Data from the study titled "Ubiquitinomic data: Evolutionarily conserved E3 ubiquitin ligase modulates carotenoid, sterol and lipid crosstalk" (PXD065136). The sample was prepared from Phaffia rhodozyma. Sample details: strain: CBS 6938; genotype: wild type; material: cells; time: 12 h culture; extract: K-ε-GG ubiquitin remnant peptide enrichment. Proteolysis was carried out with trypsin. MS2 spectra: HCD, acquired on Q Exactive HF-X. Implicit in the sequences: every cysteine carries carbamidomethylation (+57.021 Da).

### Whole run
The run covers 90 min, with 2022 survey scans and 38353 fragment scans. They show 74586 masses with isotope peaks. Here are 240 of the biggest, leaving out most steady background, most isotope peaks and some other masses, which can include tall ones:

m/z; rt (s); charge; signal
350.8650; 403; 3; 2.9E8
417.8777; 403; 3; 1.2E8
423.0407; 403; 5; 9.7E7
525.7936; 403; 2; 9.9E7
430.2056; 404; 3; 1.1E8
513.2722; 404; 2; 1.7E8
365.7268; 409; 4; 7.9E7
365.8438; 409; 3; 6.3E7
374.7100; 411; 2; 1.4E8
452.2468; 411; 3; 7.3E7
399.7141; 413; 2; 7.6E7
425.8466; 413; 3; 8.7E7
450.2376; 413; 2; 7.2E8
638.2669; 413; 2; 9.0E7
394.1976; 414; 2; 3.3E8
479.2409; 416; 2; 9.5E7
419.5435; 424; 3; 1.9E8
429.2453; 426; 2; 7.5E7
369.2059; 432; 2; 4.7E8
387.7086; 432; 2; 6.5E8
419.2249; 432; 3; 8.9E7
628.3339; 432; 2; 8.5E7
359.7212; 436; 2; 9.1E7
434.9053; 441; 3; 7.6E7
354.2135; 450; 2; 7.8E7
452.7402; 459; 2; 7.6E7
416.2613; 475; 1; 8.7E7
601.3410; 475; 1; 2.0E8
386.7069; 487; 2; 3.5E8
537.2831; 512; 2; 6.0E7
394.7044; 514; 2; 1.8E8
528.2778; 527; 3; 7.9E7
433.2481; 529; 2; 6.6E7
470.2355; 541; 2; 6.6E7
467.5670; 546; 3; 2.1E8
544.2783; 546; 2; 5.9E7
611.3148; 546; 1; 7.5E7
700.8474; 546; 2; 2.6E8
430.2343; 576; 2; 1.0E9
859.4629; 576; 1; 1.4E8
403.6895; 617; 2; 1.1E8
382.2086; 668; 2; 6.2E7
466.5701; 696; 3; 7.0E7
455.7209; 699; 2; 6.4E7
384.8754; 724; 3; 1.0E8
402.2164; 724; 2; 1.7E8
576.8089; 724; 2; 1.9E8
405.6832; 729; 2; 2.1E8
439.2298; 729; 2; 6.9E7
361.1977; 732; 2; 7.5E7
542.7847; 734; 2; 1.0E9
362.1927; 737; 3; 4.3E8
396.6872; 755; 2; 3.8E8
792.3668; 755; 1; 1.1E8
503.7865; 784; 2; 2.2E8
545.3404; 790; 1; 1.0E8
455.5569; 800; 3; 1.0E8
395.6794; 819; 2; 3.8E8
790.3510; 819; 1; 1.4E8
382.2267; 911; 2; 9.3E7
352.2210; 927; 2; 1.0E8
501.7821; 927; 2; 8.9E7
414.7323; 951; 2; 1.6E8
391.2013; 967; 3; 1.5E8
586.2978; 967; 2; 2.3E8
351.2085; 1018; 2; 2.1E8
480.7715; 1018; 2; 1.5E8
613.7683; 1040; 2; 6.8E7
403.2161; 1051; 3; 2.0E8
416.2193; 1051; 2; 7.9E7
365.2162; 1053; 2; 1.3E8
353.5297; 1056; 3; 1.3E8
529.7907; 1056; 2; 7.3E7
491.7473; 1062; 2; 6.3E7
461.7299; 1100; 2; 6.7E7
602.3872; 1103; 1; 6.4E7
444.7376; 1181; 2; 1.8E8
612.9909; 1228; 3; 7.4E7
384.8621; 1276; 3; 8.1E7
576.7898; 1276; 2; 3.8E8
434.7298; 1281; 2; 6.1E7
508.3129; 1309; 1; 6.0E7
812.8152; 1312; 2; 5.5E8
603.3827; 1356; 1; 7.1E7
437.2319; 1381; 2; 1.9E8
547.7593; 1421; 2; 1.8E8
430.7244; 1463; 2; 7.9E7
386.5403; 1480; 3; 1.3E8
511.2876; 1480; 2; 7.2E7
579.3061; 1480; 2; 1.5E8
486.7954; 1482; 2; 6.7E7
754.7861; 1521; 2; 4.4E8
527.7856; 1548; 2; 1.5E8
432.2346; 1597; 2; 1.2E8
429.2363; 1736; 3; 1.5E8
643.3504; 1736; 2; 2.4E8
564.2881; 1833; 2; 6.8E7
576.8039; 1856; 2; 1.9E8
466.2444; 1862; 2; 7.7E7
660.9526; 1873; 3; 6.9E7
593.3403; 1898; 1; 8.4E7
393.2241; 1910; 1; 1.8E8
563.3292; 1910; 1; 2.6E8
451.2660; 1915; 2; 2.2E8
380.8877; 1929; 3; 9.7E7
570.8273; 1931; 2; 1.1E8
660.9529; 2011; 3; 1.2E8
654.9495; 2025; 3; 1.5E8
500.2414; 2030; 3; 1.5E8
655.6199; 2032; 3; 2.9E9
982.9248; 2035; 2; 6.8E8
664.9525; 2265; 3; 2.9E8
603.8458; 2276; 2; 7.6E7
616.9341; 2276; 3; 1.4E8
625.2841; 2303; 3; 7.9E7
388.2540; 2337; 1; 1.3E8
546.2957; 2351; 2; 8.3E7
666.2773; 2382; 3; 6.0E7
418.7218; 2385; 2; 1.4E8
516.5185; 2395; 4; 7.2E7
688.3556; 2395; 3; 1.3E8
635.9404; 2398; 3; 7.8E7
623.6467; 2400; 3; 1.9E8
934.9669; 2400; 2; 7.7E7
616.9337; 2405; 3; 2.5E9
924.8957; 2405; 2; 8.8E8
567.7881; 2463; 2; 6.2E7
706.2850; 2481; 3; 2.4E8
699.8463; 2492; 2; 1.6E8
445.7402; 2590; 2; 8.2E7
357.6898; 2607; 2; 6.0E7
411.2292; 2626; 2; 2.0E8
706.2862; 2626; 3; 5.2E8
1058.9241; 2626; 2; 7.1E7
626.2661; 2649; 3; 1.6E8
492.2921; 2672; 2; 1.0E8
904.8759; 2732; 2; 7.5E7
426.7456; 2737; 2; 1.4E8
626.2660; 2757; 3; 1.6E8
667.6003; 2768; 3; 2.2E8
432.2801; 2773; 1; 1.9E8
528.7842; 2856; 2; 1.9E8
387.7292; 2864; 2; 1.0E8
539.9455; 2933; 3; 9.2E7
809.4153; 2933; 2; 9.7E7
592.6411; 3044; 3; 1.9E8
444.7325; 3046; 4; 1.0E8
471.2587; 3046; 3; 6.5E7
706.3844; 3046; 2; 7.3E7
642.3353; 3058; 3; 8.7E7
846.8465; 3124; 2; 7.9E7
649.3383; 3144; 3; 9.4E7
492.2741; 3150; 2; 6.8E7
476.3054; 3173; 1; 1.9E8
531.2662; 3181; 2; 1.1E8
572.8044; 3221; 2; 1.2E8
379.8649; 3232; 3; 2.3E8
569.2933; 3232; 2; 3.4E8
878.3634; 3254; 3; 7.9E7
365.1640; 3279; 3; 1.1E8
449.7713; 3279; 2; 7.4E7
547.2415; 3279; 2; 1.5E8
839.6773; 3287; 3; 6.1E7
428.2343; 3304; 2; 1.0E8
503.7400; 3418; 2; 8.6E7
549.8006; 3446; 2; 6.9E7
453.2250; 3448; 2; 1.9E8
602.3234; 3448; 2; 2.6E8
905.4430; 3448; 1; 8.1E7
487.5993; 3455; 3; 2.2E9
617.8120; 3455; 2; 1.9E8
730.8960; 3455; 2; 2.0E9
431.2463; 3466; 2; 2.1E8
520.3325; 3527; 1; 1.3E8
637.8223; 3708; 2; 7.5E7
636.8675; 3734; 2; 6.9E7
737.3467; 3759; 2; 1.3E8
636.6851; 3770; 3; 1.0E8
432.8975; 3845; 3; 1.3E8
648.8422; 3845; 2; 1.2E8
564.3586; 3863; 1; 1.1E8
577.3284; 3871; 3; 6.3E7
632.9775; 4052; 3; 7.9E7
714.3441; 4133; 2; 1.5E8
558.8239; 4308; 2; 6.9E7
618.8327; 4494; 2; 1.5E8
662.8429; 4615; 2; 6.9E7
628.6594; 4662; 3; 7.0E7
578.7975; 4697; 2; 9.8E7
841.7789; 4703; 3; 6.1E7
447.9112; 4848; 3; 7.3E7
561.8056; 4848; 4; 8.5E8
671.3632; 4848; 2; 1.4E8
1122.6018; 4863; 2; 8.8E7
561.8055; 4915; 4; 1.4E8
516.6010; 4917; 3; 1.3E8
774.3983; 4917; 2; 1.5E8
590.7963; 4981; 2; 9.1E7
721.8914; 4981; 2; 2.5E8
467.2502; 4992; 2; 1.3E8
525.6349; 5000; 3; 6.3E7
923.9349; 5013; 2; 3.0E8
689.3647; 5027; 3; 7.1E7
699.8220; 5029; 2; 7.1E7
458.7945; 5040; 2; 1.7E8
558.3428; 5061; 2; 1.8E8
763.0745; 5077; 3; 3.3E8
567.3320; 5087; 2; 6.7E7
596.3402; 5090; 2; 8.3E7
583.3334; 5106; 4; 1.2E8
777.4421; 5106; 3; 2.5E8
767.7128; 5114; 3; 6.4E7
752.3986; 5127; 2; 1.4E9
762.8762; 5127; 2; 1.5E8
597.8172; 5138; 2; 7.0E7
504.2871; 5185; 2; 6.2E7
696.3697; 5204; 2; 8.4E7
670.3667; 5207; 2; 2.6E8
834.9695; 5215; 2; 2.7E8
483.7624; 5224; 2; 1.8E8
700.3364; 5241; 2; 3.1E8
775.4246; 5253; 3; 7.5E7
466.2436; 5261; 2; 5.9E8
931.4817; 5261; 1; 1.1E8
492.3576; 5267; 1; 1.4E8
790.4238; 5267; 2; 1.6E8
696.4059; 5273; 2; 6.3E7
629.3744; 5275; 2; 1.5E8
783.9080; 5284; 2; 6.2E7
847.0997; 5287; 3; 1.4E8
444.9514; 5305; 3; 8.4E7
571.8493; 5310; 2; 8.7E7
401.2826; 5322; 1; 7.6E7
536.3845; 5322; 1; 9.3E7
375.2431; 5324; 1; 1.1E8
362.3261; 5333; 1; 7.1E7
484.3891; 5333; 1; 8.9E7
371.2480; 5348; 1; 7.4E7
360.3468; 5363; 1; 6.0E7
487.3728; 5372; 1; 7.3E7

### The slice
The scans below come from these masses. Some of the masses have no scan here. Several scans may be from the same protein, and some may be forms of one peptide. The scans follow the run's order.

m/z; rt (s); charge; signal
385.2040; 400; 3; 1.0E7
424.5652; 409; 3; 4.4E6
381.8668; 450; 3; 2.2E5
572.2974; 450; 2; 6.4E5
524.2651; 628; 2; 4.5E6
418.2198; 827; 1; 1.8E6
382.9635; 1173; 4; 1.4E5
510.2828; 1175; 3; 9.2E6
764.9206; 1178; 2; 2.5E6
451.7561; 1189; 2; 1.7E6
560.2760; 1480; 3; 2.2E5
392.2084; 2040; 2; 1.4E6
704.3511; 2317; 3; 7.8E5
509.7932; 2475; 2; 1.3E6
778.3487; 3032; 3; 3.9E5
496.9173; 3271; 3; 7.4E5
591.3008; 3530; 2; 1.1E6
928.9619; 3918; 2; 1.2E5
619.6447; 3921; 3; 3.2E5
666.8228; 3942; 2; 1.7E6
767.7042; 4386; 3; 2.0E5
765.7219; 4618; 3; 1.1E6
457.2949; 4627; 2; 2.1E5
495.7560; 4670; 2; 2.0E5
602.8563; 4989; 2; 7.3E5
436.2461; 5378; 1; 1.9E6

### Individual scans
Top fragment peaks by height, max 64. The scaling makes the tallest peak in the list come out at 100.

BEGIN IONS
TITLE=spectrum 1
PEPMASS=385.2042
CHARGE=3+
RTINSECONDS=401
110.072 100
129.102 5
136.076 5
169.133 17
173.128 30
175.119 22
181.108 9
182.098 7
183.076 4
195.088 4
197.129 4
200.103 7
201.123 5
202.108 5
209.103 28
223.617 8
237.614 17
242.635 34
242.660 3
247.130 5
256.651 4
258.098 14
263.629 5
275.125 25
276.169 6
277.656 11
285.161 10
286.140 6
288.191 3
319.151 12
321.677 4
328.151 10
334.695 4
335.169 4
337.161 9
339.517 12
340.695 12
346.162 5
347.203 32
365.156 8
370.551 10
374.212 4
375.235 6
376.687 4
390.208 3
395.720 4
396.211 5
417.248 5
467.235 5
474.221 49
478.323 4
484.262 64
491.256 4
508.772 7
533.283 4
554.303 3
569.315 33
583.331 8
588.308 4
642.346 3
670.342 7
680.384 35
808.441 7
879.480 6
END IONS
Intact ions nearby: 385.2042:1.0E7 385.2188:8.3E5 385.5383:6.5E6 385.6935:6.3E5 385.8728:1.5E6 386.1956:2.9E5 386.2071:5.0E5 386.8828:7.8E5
What it could be:
* HHAQPVHATR - near certain, 99%
Peak assignments: 110.072 (imm(H)), 484.262 (y4), 474.221 (b4), 680.384 (y6), 242.635 (y4++), 347.203 (y3), 209.103 (internal HA), 275.125 (b2), 175.119 (y1), 169.133 (internal PV-CO), 237.614 (b4++), 339.517 (y9+++), 340.695 (y6++), 328.151 (b3-H2O), 337.161 (internal HAQ), 181.108 (internal HA-CO), 583.331 (y5), 200.103 (internal AQ), 508.772 (y9++), 670.342 (b6), 808.441 (y7), 286.140 (b5++), 276.169 (y2), 879.480 (y8), 396.211 (y7-NH3++), 467.235 (y4-NH3), 346.162 (b3), 247.130 (a2), 395.720 (y7-H2O++), 197.129 (internal PV), 642.346 (a6)

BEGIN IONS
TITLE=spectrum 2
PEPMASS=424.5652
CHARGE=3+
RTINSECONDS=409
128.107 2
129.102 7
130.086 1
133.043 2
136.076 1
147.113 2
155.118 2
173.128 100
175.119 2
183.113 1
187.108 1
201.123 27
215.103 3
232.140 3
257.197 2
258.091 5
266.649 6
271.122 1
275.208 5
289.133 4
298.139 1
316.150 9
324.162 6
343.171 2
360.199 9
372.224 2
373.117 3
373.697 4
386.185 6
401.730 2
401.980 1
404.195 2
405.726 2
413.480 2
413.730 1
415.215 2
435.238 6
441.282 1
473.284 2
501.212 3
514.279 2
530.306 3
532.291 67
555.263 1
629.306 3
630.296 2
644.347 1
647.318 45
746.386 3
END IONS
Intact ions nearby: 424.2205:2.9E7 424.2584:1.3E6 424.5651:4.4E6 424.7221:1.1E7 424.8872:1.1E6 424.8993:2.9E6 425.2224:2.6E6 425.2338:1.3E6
What it could be:
* K[GG]KEQNGLQGR - toss-up, 50%
* KK[GG]EQNGLQGR - toss-up, 40%
Peak assignments (first sequence): 360.199 (y3), 530.306 (y5), 232.140 (y2), 473.284 (y4), 175.119 (y1), 343.171 (y3-NH3), 644.347 (y6)
Apparently also in the isolation window: TVDPCKK/2 at m/z 424.22, with 147.113 (y1), 201.123 (b2), 275.208 (y2), 316.150 (b3), 435.238 (y3), 532.291 (y4), 647.318 (y5), 746.386 (y6)

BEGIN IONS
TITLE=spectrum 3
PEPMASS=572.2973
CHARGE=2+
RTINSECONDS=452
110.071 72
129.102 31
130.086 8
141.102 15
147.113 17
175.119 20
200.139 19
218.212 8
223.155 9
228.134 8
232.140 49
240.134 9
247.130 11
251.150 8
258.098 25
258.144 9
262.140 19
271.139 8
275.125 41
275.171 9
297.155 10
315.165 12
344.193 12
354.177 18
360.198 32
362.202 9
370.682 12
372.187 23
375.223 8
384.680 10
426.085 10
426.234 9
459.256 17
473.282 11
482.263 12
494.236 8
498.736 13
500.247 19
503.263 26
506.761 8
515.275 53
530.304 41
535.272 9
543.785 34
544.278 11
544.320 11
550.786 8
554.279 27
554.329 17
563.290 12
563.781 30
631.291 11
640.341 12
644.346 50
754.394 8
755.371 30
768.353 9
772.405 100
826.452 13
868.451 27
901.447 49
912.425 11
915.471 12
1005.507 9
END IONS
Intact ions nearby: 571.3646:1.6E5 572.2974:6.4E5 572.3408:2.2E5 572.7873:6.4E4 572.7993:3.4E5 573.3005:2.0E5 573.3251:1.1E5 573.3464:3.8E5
What it could be:
* K[GG]EQNGLQGR - near certain, 99%
Peak assignments: 772.405 (y7), 644.346 (y6), 232.140 (y2), 901.447 (y8), 530.304 (y5), 360.198 (y3), 563.781 (prec-NH3++), 755.371 (y7-NH3), 372.187 (b2), 175.119 (y1), 500.247 (b3), 354.177 (b2-H2O), 563.290 (prec-H2O++), 344.193 (a2), 473.282 (y4)

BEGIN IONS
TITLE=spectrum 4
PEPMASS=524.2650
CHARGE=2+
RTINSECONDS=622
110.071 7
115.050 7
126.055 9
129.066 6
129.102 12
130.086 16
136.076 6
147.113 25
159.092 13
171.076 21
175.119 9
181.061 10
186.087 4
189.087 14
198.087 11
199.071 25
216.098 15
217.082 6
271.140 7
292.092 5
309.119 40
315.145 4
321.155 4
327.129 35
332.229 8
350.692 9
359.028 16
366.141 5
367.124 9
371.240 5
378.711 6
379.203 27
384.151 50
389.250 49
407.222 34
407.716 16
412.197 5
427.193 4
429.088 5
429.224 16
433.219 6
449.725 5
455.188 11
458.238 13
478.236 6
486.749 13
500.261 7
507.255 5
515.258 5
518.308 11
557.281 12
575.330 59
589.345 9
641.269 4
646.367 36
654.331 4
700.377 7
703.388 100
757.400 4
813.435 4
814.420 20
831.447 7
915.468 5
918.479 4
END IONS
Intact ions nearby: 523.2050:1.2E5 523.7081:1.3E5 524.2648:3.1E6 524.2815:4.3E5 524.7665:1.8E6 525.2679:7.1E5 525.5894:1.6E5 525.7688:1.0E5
What it could be:
* ESQGAWK[GG]K - near certain, 99%
Peak assignments: 703.388 (y5), 575.330 (y3), 384.151 (b4-H2O), 389.250 (y2), 646.367 (y4), 327.129 (b3-H2O), 199.071 (b2-H2O), 147.113 (y1), 814.420 (y6-NH3), 407.716 (y6-NH3++), 130.086 (y1-NH3), 429.224 (internal WK[GG]), 216.098 (internal SQ), 189.087 (a2), 159.092 (imm(W)), 557.281 (internal GAWK[GG]), 129.102 (y1-H2O), 455.188 (b5-H2O), 198.087 (internal SQ-H2O), 500.261 (internal AWK[GG]), 831.447 (y6), 129.066 (internal GA), 217.082 (b2), 371.240 (y2-H2O), 515.258 (prec-H2O++), 918.479 (y7), 186.087 (internal QG), 641.269 (b6-H2O), 315.145 (internal GAW)

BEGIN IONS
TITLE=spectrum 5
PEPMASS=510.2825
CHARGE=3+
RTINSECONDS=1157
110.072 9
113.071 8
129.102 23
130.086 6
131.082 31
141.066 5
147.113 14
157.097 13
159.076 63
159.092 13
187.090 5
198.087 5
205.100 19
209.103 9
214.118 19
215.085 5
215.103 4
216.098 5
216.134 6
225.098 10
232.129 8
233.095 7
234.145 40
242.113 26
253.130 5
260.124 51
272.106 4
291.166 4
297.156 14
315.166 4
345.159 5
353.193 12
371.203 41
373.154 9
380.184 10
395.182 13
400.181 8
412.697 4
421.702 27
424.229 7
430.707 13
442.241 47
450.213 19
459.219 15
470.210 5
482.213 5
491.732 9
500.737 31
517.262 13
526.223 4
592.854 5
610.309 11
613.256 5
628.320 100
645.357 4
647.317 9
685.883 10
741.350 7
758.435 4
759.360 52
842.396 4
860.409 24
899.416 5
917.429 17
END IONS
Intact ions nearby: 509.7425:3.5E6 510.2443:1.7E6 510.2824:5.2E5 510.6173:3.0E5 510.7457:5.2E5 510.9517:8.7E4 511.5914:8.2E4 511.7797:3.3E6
What it could be:
* GTGEAK[GG]ILKPESGK - near certain, 98%
Peak assignments: 159.076 (b2), 131.082 (a2), 129.102 (y1-H2O), 147.113 (y1), 517.262 (y5), 685.883 (y12++), 130.086 (y1-NH3), 198.087 (b3-H2O), 216.098 (b3), 592.854 (y10++), 141.066 (b2-H2O), 758.435 (y7), 645.357 (y6), 291.166 (y3)
Apparently also in the isolation window: TGTMWAHSK/2 at m/z 509.74, with 234.145 (y2), 260.124 (b3), 371.203 (y3), 442.241 (y4), 628.320 (y5), 759.360 (y6), 860.409 (y7), 917.429 (y8)

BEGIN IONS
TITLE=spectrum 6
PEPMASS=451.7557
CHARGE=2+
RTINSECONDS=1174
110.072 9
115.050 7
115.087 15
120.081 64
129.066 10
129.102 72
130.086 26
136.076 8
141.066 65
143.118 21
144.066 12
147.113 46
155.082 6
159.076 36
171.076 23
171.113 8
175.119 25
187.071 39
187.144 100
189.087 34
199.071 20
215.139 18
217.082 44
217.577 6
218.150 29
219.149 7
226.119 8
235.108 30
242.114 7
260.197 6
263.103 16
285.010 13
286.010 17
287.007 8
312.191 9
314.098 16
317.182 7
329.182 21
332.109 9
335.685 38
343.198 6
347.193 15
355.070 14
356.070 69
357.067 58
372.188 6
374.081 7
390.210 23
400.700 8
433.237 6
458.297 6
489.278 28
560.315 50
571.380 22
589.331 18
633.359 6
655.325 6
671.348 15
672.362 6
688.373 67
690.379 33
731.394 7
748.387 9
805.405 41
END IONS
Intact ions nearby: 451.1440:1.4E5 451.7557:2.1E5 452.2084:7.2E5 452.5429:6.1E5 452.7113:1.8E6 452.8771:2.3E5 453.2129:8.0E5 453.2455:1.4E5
What it could be:
* TLQAVTNR - near certain, 99%
Peak assignments: 187.144 (a2), 688.373 (y6), 560.315 (y5), 335.685 (y6-H2O++), 489.278 (y4), 175.119 (y1), 390.210 (y3), 215.139 (b2), 671.348 (y6-NH3), 343.198 (b3)

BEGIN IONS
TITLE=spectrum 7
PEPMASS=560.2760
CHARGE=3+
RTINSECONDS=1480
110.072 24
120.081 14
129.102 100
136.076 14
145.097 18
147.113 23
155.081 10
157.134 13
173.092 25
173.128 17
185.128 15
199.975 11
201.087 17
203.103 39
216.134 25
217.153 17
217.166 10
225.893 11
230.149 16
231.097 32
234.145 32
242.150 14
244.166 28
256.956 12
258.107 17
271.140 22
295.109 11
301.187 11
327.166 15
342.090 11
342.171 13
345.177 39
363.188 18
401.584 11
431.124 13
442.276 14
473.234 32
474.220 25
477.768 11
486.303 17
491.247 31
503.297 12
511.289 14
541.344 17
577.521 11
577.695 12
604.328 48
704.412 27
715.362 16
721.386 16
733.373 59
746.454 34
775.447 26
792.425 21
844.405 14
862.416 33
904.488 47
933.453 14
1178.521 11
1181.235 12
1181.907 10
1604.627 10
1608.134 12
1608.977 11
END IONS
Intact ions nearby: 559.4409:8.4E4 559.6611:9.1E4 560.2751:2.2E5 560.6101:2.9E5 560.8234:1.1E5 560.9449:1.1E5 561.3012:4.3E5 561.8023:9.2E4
What it could be:
* TEK[GG]TATAEEIQESK - near certain, 99%
Peak assignments: 129.102 (y1-H2O), 733.373 (y6), 604.328 (y5), 345.177 (y3-H2O), 203.103 (a2), 862.416 (y7), 234.145 (y2), 231.097 (b2), 473.234 (b3), 491.247 (y4), 216.134 (y2-H2O), 474.220 (y4-NH3), 173.092 (y3-H2O++), 147.113 (y1), 363.188 (y3), 715.362 (y6-H2O), 933.453 (y8), 844.405 (y7-H2O)

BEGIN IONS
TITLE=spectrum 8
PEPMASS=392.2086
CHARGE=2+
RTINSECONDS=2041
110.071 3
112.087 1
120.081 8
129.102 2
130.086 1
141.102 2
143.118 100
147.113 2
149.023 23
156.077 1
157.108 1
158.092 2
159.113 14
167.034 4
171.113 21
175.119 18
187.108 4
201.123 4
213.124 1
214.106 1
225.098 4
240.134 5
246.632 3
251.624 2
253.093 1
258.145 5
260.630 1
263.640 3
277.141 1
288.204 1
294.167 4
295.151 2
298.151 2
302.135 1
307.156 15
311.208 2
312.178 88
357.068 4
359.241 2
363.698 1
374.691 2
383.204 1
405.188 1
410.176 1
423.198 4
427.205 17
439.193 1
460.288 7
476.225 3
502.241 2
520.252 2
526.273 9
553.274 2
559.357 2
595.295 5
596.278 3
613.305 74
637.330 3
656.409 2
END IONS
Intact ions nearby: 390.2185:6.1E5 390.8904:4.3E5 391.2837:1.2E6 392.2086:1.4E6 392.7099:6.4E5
What it could be: none found

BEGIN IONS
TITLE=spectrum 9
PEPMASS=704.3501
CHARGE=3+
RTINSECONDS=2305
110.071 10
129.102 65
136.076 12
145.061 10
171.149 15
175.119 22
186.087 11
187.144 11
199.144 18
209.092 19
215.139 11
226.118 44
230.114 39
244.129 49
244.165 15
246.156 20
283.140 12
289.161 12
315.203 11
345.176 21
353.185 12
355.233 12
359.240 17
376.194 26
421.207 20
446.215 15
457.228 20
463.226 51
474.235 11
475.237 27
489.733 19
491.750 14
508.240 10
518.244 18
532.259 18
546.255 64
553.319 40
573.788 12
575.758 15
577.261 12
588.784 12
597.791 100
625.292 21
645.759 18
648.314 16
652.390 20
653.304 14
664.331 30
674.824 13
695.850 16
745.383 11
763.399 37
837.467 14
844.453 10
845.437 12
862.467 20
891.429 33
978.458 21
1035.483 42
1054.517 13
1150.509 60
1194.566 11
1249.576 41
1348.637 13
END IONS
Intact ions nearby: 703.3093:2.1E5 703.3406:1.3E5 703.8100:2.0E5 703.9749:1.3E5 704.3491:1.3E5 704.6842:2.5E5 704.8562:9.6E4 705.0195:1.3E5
What it could be:
* DKTYGVVVVDGSGEK[GG]SSGGR - near certain, 99%
Peak assignments: 546.255 (internal EK[GG]SS), 1150.509 (y11), 463.226 (y5), 244.129 (b2), 226.118 (b2-H2O), 1035.483 (y10), 1249.576 (y12), 763.399 (b7), 891.429 (y8), 664.331 (b6), 376.194 (y4), 175.119 (y1), 978.458 (y9), 345.176 (b3), 625.292 (y12++), 421.207 (internal TYGV), 862.467 (b8), 489.733 (y9++), 199.144 (internal VV), 518.244 (y10++), 171.149 (internal VV-CO), 446.215 (y8++), 575.758 (y11++), 1348.637 (y13), 674.824 (y13++), 136.076 (imm(Y)), 289.161 (y3), 355.233 (internal GVVV), 353.185 (y6++), 845.437 (b8-NH3), 745.383 (b7-H2O), 145.061 (internal GS), 508.240 (b4), 844.453 (b8-H2O)

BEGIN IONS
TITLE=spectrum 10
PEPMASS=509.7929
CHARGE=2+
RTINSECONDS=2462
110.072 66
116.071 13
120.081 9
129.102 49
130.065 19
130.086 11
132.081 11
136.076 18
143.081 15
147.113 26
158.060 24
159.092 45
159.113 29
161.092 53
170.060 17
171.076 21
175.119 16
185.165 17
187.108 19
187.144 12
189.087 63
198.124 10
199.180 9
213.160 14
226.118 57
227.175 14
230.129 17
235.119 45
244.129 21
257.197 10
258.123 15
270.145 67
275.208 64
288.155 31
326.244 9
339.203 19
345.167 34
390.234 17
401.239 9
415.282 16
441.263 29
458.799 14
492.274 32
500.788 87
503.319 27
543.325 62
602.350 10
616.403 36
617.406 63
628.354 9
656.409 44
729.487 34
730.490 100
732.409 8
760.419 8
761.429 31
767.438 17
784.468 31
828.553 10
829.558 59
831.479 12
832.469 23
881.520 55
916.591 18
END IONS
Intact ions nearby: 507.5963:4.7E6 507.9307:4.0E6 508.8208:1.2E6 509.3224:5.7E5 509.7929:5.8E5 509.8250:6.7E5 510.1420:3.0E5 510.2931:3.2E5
What it could be:
* HPQLPTIGR - near certain, 99%
Peak assignments: 500.788 (prec-H2O++), 110.072 (imm(H)), 543.325 (y5), 881.520 (y8), 235.119 (b2), 656.409 (y6), 345.167 (b3-H2O), 784.468 (y7), 441.263 (y8++), 339.203 (internal PQL), 767.438 (y7-NH3), 175.119 (y1)

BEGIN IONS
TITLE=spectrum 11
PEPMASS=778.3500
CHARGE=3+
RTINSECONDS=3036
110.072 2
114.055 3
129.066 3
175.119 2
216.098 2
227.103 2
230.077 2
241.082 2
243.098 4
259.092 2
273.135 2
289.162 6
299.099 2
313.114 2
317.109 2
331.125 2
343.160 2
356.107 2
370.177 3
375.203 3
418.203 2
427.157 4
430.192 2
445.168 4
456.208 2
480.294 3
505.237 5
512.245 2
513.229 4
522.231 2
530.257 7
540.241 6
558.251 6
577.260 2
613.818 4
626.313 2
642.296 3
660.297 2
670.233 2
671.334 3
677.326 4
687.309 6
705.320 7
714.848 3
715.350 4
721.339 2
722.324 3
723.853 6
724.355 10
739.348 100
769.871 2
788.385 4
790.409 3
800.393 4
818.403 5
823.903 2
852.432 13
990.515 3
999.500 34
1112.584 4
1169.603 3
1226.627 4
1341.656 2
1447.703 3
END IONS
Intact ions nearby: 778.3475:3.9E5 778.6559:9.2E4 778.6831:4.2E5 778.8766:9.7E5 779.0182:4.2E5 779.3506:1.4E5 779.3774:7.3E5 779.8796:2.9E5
What it could be:
* [Acetyl]-AEEDNSAGAPETEPHFEPVHK - very likely, 90%
Peak assignments: 723.853 (y12++), 715.350 (y12-NH3++), 243.098 (b2), 990.515 (y8), 714.848 (y12-H2O++), 114.055 (b1), 480.294 (y4), 670.233 (b6-H2O), 110.072 (imm(H))
Apparently also in the isolation window: GASDGGIFIPHSENR/2 at m/z 778.88, with 129.066 (b2), 175.119 (y1), 216.098 (b3), 289.162 (y2), 331.125 (b4), 418.203 (y3), 445.168 (b6), 505.237 (y4), 558.251 (b7), 642.296 (y5), 705.320 (b8), 739.348 (y6), 818.403 (b9), 852.432 (y7), 999.500 (y8), 1112.584 (y9), 1169.603 (y10), 1226.627 (y11), 1341.656 (y12)

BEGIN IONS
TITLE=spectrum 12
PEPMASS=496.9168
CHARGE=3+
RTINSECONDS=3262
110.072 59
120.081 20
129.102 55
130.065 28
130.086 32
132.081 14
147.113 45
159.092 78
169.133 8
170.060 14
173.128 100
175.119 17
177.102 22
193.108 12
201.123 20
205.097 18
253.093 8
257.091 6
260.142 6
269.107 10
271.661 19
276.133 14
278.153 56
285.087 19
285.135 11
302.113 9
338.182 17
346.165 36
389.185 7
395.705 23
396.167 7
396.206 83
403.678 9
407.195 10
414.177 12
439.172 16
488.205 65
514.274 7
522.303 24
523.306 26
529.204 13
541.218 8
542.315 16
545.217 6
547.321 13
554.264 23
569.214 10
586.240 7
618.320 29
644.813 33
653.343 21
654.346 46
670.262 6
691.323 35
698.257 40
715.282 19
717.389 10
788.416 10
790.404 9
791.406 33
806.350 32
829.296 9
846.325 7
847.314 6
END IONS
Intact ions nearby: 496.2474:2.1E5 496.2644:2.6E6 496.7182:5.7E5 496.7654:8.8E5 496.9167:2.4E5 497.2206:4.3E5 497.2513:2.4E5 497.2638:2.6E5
What it could be:
* TVTCLAWDGPGRR - toss-up, 40%
* none of these - toss-up, 60%
Peak assignments: 173.128 (a2), 159.092 (imm(W)), 644.813 (y11++), 201.123 (b2), 271.661 (y5++), 175.119 (y1), 542.315 (y5), 514.274 (y9++)
Apparently also in the isolation window: TVHMSLFR/2 at m/z 495.76, with 338.182 (b3), 522.303 (y4), 653.343 (y5), 790.404 (y6)

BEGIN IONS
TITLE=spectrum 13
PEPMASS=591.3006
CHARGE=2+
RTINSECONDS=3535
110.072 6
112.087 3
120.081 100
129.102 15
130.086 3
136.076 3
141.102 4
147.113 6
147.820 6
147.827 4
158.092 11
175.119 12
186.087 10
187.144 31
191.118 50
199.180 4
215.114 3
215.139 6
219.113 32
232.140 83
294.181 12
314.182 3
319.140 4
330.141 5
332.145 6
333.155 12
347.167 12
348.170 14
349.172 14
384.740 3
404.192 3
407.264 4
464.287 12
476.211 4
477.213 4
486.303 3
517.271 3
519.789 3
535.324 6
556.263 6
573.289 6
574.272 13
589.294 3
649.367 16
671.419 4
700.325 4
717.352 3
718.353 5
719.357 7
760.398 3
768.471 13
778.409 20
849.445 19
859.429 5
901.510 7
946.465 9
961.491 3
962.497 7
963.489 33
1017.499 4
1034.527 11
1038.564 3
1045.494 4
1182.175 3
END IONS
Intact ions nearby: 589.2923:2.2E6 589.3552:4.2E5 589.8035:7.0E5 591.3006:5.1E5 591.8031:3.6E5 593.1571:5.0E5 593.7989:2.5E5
What it could be:
* FANAENAGLFK - near certain, 99%
Peak assignments: 120.081 (imm(F)), 191.118 (a2), 963.489 (y9), 219.113 (b2), 778.409 (y7), 849.445 (y8), 649.367 (y6), 129.102 (y1-H2O), 294.181 (y2), 464.287 (y4), 333.155 (b3), 158.092 (internal AN-CO), 1034.527 (y10), 186.087 (internal AN), 946.465 (y9-NH3), 535.324 (y5), 147.113 (y1), 1017.499 (y10-NH3), 407.264 (y3), 760.398 (y7-H2O), 404.192 (b4), 130.086 (y1-NH3)

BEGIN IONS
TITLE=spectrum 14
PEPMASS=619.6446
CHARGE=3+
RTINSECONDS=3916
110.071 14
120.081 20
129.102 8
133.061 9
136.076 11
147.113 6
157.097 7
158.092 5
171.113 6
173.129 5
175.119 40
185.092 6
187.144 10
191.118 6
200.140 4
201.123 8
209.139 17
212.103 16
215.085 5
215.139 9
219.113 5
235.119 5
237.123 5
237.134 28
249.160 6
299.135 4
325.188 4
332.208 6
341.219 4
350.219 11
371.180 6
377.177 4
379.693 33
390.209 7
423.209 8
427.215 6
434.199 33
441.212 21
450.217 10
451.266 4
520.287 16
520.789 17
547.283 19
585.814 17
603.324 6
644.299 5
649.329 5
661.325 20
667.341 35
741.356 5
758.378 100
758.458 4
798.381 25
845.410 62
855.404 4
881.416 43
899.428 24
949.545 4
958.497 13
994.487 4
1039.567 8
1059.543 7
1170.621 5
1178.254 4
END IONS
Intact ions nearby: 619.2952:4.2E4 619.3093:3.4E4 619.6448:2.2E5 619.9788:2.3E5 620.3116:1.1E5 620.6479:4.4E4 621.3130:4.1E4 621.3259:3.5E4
What it could be:
* HVITTDMTLSPNIGSDR - near certain, 99%
Peak assignments: 758.378 (y7), 845.410 (y8), 881.416 (b8-H2O), 175.119 (y1), 667.341 (b6), 434.199 (y4), 379.693 (y7++), 237.134 (b2), 798.381 (b7), 899.428 (b8), 441.212 (b8-H2O++), 661.325 (y6), 547.283 (y5), 209.139 (a2), 212.103 (internal PN), 110.071 (imm(H)), 958.497 (y9), 350.219 (b3), 450.217 (b8++), 187.144 (internal IT-CO), 215.139 (internal IT), 201.123 (internal LS), 423.209 (y8++), 1059.543 (y10), 157.097 (internal SP-CO), 185.092 (internal SP), 332.208 (b3-H2O), 371.180 (y7-NH3++), 171.113 (internal IG), 173.129 (internal LS-CO), 158.092 (y1-NH3), 644.299 (y6-NH3), 649.329 (b6-H2O), 741.356 (y7-NH3), 325.188 (internal PNI), 377.177 (y3), 451.266 (b4), 299.135 (internal SPN)

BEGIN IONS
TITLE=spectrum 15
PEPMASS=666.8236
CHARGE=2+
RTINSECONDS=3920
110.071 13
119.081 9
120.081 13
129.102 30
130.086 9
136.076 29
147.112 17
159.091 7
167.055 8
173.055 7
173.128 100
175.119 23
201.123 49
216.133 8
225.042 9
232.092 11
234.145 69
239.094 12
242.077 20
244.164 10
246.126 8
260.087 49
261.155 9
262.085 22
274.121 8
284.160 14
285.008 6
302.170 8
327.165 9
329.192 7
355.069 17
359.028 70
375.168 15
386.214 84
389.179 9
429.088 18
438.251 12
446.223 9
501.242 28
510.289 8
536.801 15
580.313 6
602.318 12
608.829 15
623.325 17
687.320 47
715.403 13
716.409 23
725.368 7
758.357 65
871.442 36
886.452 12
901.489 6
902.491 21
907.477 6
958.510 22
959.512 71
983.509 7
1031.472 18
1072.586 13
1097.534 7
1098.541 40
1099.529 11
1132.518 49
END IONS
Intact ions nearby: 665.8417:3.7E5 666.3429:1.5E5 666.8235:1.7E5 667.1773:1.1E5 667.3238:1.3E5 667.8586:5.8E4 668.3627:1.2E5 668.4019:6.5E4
What it could be:
* TVTCLAWDGPGR - near certain, 99%
Peak assignments: 173.128 (a2), 386.214 (y4), 758.357 (y7), 1132.518 (y10), 201.123 (b2), 687.320 (y6), 871.442 (y8), 501.242 (y5), 175.119 (y1), 1031.472 (y9), 375.168 (internal TCL), 284.160 (b3-H2O), 302.170 (b3), 159.091 (imm(W)), 329.192 (y3)
Apparently also in the isolation window: DGSLGWLRPDSK/2 at m/z 665.84, with 147.112 (y1), 173.055 (b2), 234.145 (y2), 260.087 (b3), 446.223 (y4), 901.489 (y7), 958.510 (y8), 1097.534 (b10)

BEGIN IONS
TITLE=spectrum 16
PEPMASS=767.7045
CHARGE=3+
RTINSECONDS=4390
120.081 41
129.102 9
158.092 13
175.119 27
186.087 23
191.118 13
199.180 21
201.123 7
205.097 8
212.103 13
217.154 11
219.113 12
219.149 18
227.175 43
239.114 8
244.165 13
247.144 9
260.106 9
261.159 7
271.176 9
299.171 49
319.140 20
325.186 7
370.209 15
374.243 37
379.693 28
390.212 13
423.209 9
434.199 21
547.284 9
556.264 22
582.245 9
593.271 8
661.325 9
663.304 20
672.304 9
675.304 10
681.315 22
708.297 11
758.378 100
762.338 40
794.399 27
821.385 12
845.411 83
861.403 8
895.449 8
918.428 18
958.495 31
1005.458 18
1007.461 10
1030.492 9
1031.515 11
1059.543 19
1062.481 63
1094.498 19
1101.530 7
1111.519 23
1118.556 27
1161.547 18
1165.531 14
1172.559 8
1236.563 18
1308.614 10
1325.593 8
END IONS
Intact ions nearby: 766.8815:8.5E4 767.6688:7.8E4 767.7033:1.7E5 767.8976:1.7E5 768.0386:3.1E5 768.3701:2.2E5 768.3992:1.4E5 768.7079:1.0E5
Compared with scan 14, the neutral mass is about 444.18 Da heavier. The peaks in common include that scan's y5, y6, y7, y7++, y8, y8++, y9 and y10. Shifted by that mass, divided by the ion's charge: that scan's b2 to 681.315 (b6 here), b3 to 794.399 (b7 here), b4 to 895.449 (b8 here), b6 to 1111.519 (b10 here), b8++ to 672.304 (b12++ here).
What it could be:
* VCANHVITTDMTLSPNIGSDR - near certain, 99%
Peak assignments: 758.378 (y7), 845.411 (y8), 958.495 (y9), 379.693 (y7++), 175.119 (y1), 794.399 (b7), 1111.519 (b10), 681.315 (b6), 556.264 (b10++), 434.199 (y4), 663.304 (b6-H2O), 1094.498 (b10-NH3), 1059.543 (y10), 212.103 (internal PN), 158.092 (y1-NH3), 661.325 (y6), 582.245 (b5), 547.284 (y5), 260.106 (b2), 423.209 (y8++), 672.304 (b12++), 1325.593 (b12-H2O), 895.449 (b8), 201.123 (internal LS), 325.186 (internal PNI)
Apparently also in the isolation window: NALAASWLDNNM[Oxidation]AK/2 at m/z 767.87, with 186.087 (b2), 299.171 (b3), 370.209 (b4), 593.271 (y5), 708.297 (y6), 821.385 (y7), 1007.461 (y8), 1165.531 (y10), 1236.563 (y11)

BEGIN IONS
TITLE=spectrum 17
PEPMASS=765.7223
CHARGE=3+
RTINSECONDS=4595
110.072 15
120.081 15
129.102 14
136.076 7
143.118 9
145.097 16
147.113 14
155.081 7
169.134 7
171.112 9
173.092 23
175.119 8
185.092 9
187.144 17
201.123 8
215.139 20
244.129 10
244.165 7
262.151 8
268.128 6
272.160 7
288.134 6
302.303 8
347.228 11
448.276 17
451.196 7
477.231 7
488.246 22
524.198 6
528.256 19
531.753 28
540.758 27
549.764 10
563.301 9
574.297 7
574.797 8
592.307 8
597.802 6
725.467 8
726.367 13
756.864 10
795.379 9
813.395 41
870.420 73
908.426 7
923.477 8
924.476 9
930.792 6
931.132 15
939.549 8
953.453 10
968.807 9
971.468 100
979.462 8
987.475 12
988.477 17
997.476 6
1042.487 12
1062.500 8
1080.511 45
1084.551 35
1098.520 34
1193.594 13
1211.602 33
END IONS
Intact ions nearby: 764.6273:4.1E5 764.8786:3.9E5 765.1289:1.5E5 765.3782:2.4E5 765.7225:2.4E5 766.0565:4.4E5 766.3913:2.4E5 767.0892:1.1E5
What it could be:
* TAAFHPTSPSTIITGSYDTTVK - near certain, 98%
Peak assignments: 971.468 (y9), 870.420 (y8), 1080.511 (b11-H2O), 813.395 (b8), 1084.551 (y10), 1098.520 (b11), 1211.602 (b12), 540.758 (b11-H2O++), 173.092 (b2), 215.139 (internal TI), 528.256 (b5), 448.276 (y4), 187.144 (internal TI-CO), 145.097 (a2), 120.081 (imm(F)), 110.072 (imm(H)), 129.102 (y1-H2O), 147.113 (y1), 1193.594 (b12-H2O), 347.228 (y3), 953.453 (y9-H2O), 244.129 (b3), 549.764 (b11++), 185.092 (internal SP), 795.379 (b8-H2O), 563.301 (y5), 979.462 (b10-H2O), 201.123 (internal TV), 477.231 (y9-H2O++), 272.160 (internal ITG), 155.081 (b2-H2O), 136.076 (imm(Y)), 997.476 (b10)

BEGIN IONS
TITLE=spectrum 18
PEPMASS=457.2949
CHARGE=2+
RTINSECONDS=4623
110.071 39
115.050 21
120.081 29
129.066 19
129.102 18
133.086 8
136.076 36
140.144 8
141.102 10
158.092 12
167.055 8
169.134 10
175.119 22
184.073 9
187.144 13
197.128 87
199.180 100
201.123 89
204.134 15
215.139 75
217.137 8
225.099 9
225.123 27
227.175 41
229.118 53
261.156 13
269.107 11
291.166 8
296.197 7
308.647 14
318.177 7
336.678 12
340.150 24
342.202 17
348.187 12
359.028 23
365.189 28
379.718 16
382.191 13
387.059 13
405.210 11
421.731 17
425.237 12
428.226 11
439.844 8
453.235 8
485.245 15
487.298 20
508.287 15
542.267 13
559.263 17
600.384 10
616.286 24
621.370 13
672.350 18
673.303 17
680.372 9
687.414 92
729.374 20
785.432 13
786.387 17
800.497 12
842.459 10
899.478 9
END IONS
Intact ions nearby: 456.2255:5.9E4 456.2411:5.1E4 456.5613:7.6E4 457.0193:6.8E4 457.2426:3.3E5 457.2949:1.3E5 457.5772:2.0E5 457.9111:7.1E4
What it could be:
* LLSLQALR - near certain, 99%
Peak assignments: 199.180 (a2), 687.414 (y6), 227.175 (b2), 175.119 (y1), 487.298 (y4), 158.092 (y1-NH3), 800.497 (y7), 600.384 (y5), 296.197 (b3-H2O)

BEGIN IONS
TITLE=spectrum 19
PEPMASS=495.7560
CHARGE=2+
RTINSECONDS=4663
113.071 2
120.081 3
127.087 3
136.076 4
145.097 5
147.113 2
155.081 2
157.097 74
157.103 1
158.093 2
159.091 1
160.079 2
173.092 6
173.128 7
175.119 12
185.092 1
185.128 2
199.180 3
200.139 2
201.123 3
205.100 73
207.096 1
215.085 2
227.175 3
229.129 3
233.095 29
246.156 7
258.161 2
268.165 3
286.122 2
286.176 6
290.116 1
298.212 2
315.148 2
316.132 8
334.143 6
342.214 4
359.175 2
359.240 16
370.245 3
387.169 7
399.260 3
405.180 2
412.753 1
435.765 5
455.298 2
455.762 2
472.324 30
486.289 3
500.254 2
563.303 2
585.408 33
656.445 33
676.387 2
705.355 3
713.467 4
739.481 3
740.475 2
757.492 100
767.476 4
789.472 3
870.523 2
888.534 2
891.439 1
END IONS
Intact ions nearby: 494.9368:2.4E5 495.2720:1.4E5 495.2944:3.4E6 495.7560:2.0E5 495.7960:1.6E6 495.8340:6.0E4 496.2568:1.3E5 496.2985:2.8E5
What it could be:
* VWDVASWK - very likely, 90%
Peak assignments: 705.355 (y6), 500.254 (b4), 147.113 (y1), 258.161 (a2), 891.439 (y7), 159.091 (imm(W))
Apparently also in the isolation window: TMTALLLAR/2 at m/z 495.29, with 175.119 (y1), 233.095 (b2), 246.156 (y2), 334.143 (b3), 359.240 (y3), 405.180 (b4), 472.324 (y4), 585.408 (y5), 656.445 (y6), 757.492 (y7), 888.534 (y8)

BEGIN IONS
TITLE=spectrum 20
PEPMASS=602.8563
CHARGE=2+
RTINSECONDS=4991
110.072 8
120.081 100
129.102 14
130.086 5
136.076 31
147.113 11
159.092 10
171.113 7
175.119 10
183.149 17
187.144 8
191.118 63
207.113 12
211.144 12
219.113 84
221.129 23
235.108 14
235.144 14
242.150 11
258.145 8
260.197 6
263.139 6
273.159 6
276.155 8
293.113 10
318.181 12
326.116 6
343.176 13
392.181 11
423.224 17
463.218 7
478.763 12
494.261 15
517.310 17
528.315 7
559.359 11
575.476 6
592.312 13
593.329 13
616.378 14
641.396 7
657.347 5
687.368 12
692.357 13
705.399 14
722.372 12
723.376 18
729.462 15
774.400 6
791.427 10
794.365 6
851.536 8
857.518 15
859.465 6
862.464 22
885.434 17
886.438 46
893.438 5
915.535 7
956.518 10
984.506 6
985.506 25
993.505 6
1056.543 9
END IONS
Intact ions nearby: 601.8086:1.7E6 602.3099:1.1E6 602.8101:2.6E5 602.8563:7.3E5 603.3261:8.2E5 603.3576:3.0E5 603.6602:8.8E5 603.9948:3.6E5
What it could be:
* AYIQLVGTLAR - very likely, 90%
Peak assignments: 136.076 (imm(Y)), 517.310 (y5), 857.518 (y8), 729.462 (y7), 616.378 (y6), 235.108 (b2), 207.113 (a2), 175.119 (y1)

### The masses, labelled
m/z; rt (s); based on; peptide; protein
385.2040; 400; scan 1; HHAQPVHATR; Conserved WD40 repeat-containing protein (A0A0F7SKH4)
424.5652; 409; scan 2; K[GG]KEQNGLQGR (site uncertain); Permease of the major facilitator superfamily (A0A0F7SV39)
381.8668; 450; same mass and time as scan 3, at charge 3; K[GG]EQNGLQGR; Permease of the major facilitator superfamily (A0A0F7SV39)
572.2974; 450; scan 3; K[GG]EQNGLQGR; Permease of the major facilitator superfamily (A0A0F7SV39)
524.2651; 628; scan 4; ESQGAWK[GG]K; Permease of the major facilitator superfamily (A0A0F7SV39)
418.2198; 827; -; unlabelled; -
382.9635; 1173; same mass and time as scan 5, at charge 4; GTGEAK[GG]ILKPESGK; Ran-specific gtpase-activating protein (A0A0F7SY04)
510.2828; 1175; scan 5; GTGEAK[GG]ILKPESGK; Ran-specific gtpase-activating protein (A0A0F7SY04)
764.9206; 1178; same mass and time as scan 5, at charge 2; GTGEAK[GG]ILKPESGK; Ran-specific gtpase-activating protein (A0A0F7SY04)
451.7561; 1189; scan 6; TLQAVTNR; TATA-binding protein-interacting protein (A0A0F7SP96)
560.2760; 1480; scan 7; TEK[GG]TATAEEIQESK; Permease of the major facilitator superfamily (A0A0F7SV39)
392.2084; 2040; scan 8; unlabelled; -
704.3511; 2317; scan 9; DKTYGVVVVDGSGEK[GG]SSGGR; Permease of the major facilitator superfamily (A0A0F7SV39)
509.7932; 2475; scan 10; HPQLPTIGR; Conserved WD40 repeat-containing protein (A0A0F7SKH4)
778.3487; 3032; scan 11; [Acetyl]-AEEDNSAGAPETEPHFEPVHK; Ran-specific gtpase-activating protein (A0A0F7SY04)
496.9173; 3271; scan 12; TVTCLAWDGPGRR (only a guess); Conserved WD40 repeat-containing protein (A0A0F7SKH4), if the peptide is right
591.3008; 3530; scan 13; FANAENAGLFK; Ran-specific gtpase-activating protein (A0A0F7SY04)
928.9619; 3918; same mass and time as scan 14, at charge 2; HVITTDMTLSPNIGSDR; Ran-specific gtpase-activating protein (A0A0F7SY04)
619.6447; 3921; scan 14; HVITTDMTLSPNIGSDR; Ran-specific gtpase-activating protein (A0A0F7SY04)
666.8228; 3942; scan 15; TVTCLAWDGPGR; Conserved WD40 repeat-containing protein (A0A0F7SKH4)
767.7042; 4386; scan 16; VCANHVITTDMTLSPNIGSDR; Ran-specific gtpase-activating protein (A0A0F7SY04)
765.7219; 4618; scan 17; TAAFHPTSPSTIITGSYDTTVK; Conserved WD40 repeat-containing protein (A0A0F7SKH4)
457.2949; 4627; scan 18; LLSLQALR; TATA-binding protein-interacting protein (A0A0F7SP96)
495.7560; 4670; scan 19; VWDVASWK; Conserved WD40 repeat-containing protein (A0A0F7SKH4)
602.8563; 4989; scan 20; AYIQLVGTLAR; TATA-binding protein-interacting protein (A0A0F7SP96)
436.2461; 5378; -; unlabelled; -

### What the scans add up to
- Scans 1, 10, 15, 17 and 19: 5 peptides of Conserved WD40 repeat-containing protein (A0A0F7SKH4, Phaffia rhodozyma). These scans cover residues 12-20, 121-130, 171-192, 253-264 and 277-284 of its 548 residues. Scan 12 may belong here too.
- Scans 2, 3, 4, 7 and 9: 5 peptides of Permease of the major facilitator superfamily (A0A0F7SV39, Phaffia rhodozyma). These scans cover residues 19-32 and 440-476 of its 501 residues.
- Scans 5, 11, 13, 14 and 16: 5 peptides of Ran-specific gtpase-activating protein (A0A0F7SY04, Phaffia rhodozyma). These scans cover residues 2-22, 60-73, 86-106 and 130-140 of its 238 residues.
- Scans 6, 18 and 20: 3 peptides of TATA-binding protein-interacting protein (A0A0F7SP96, Phaffia rhodozyma). These scans cover residues 240-250, 723-730 and 952-959 of its 1263 residues.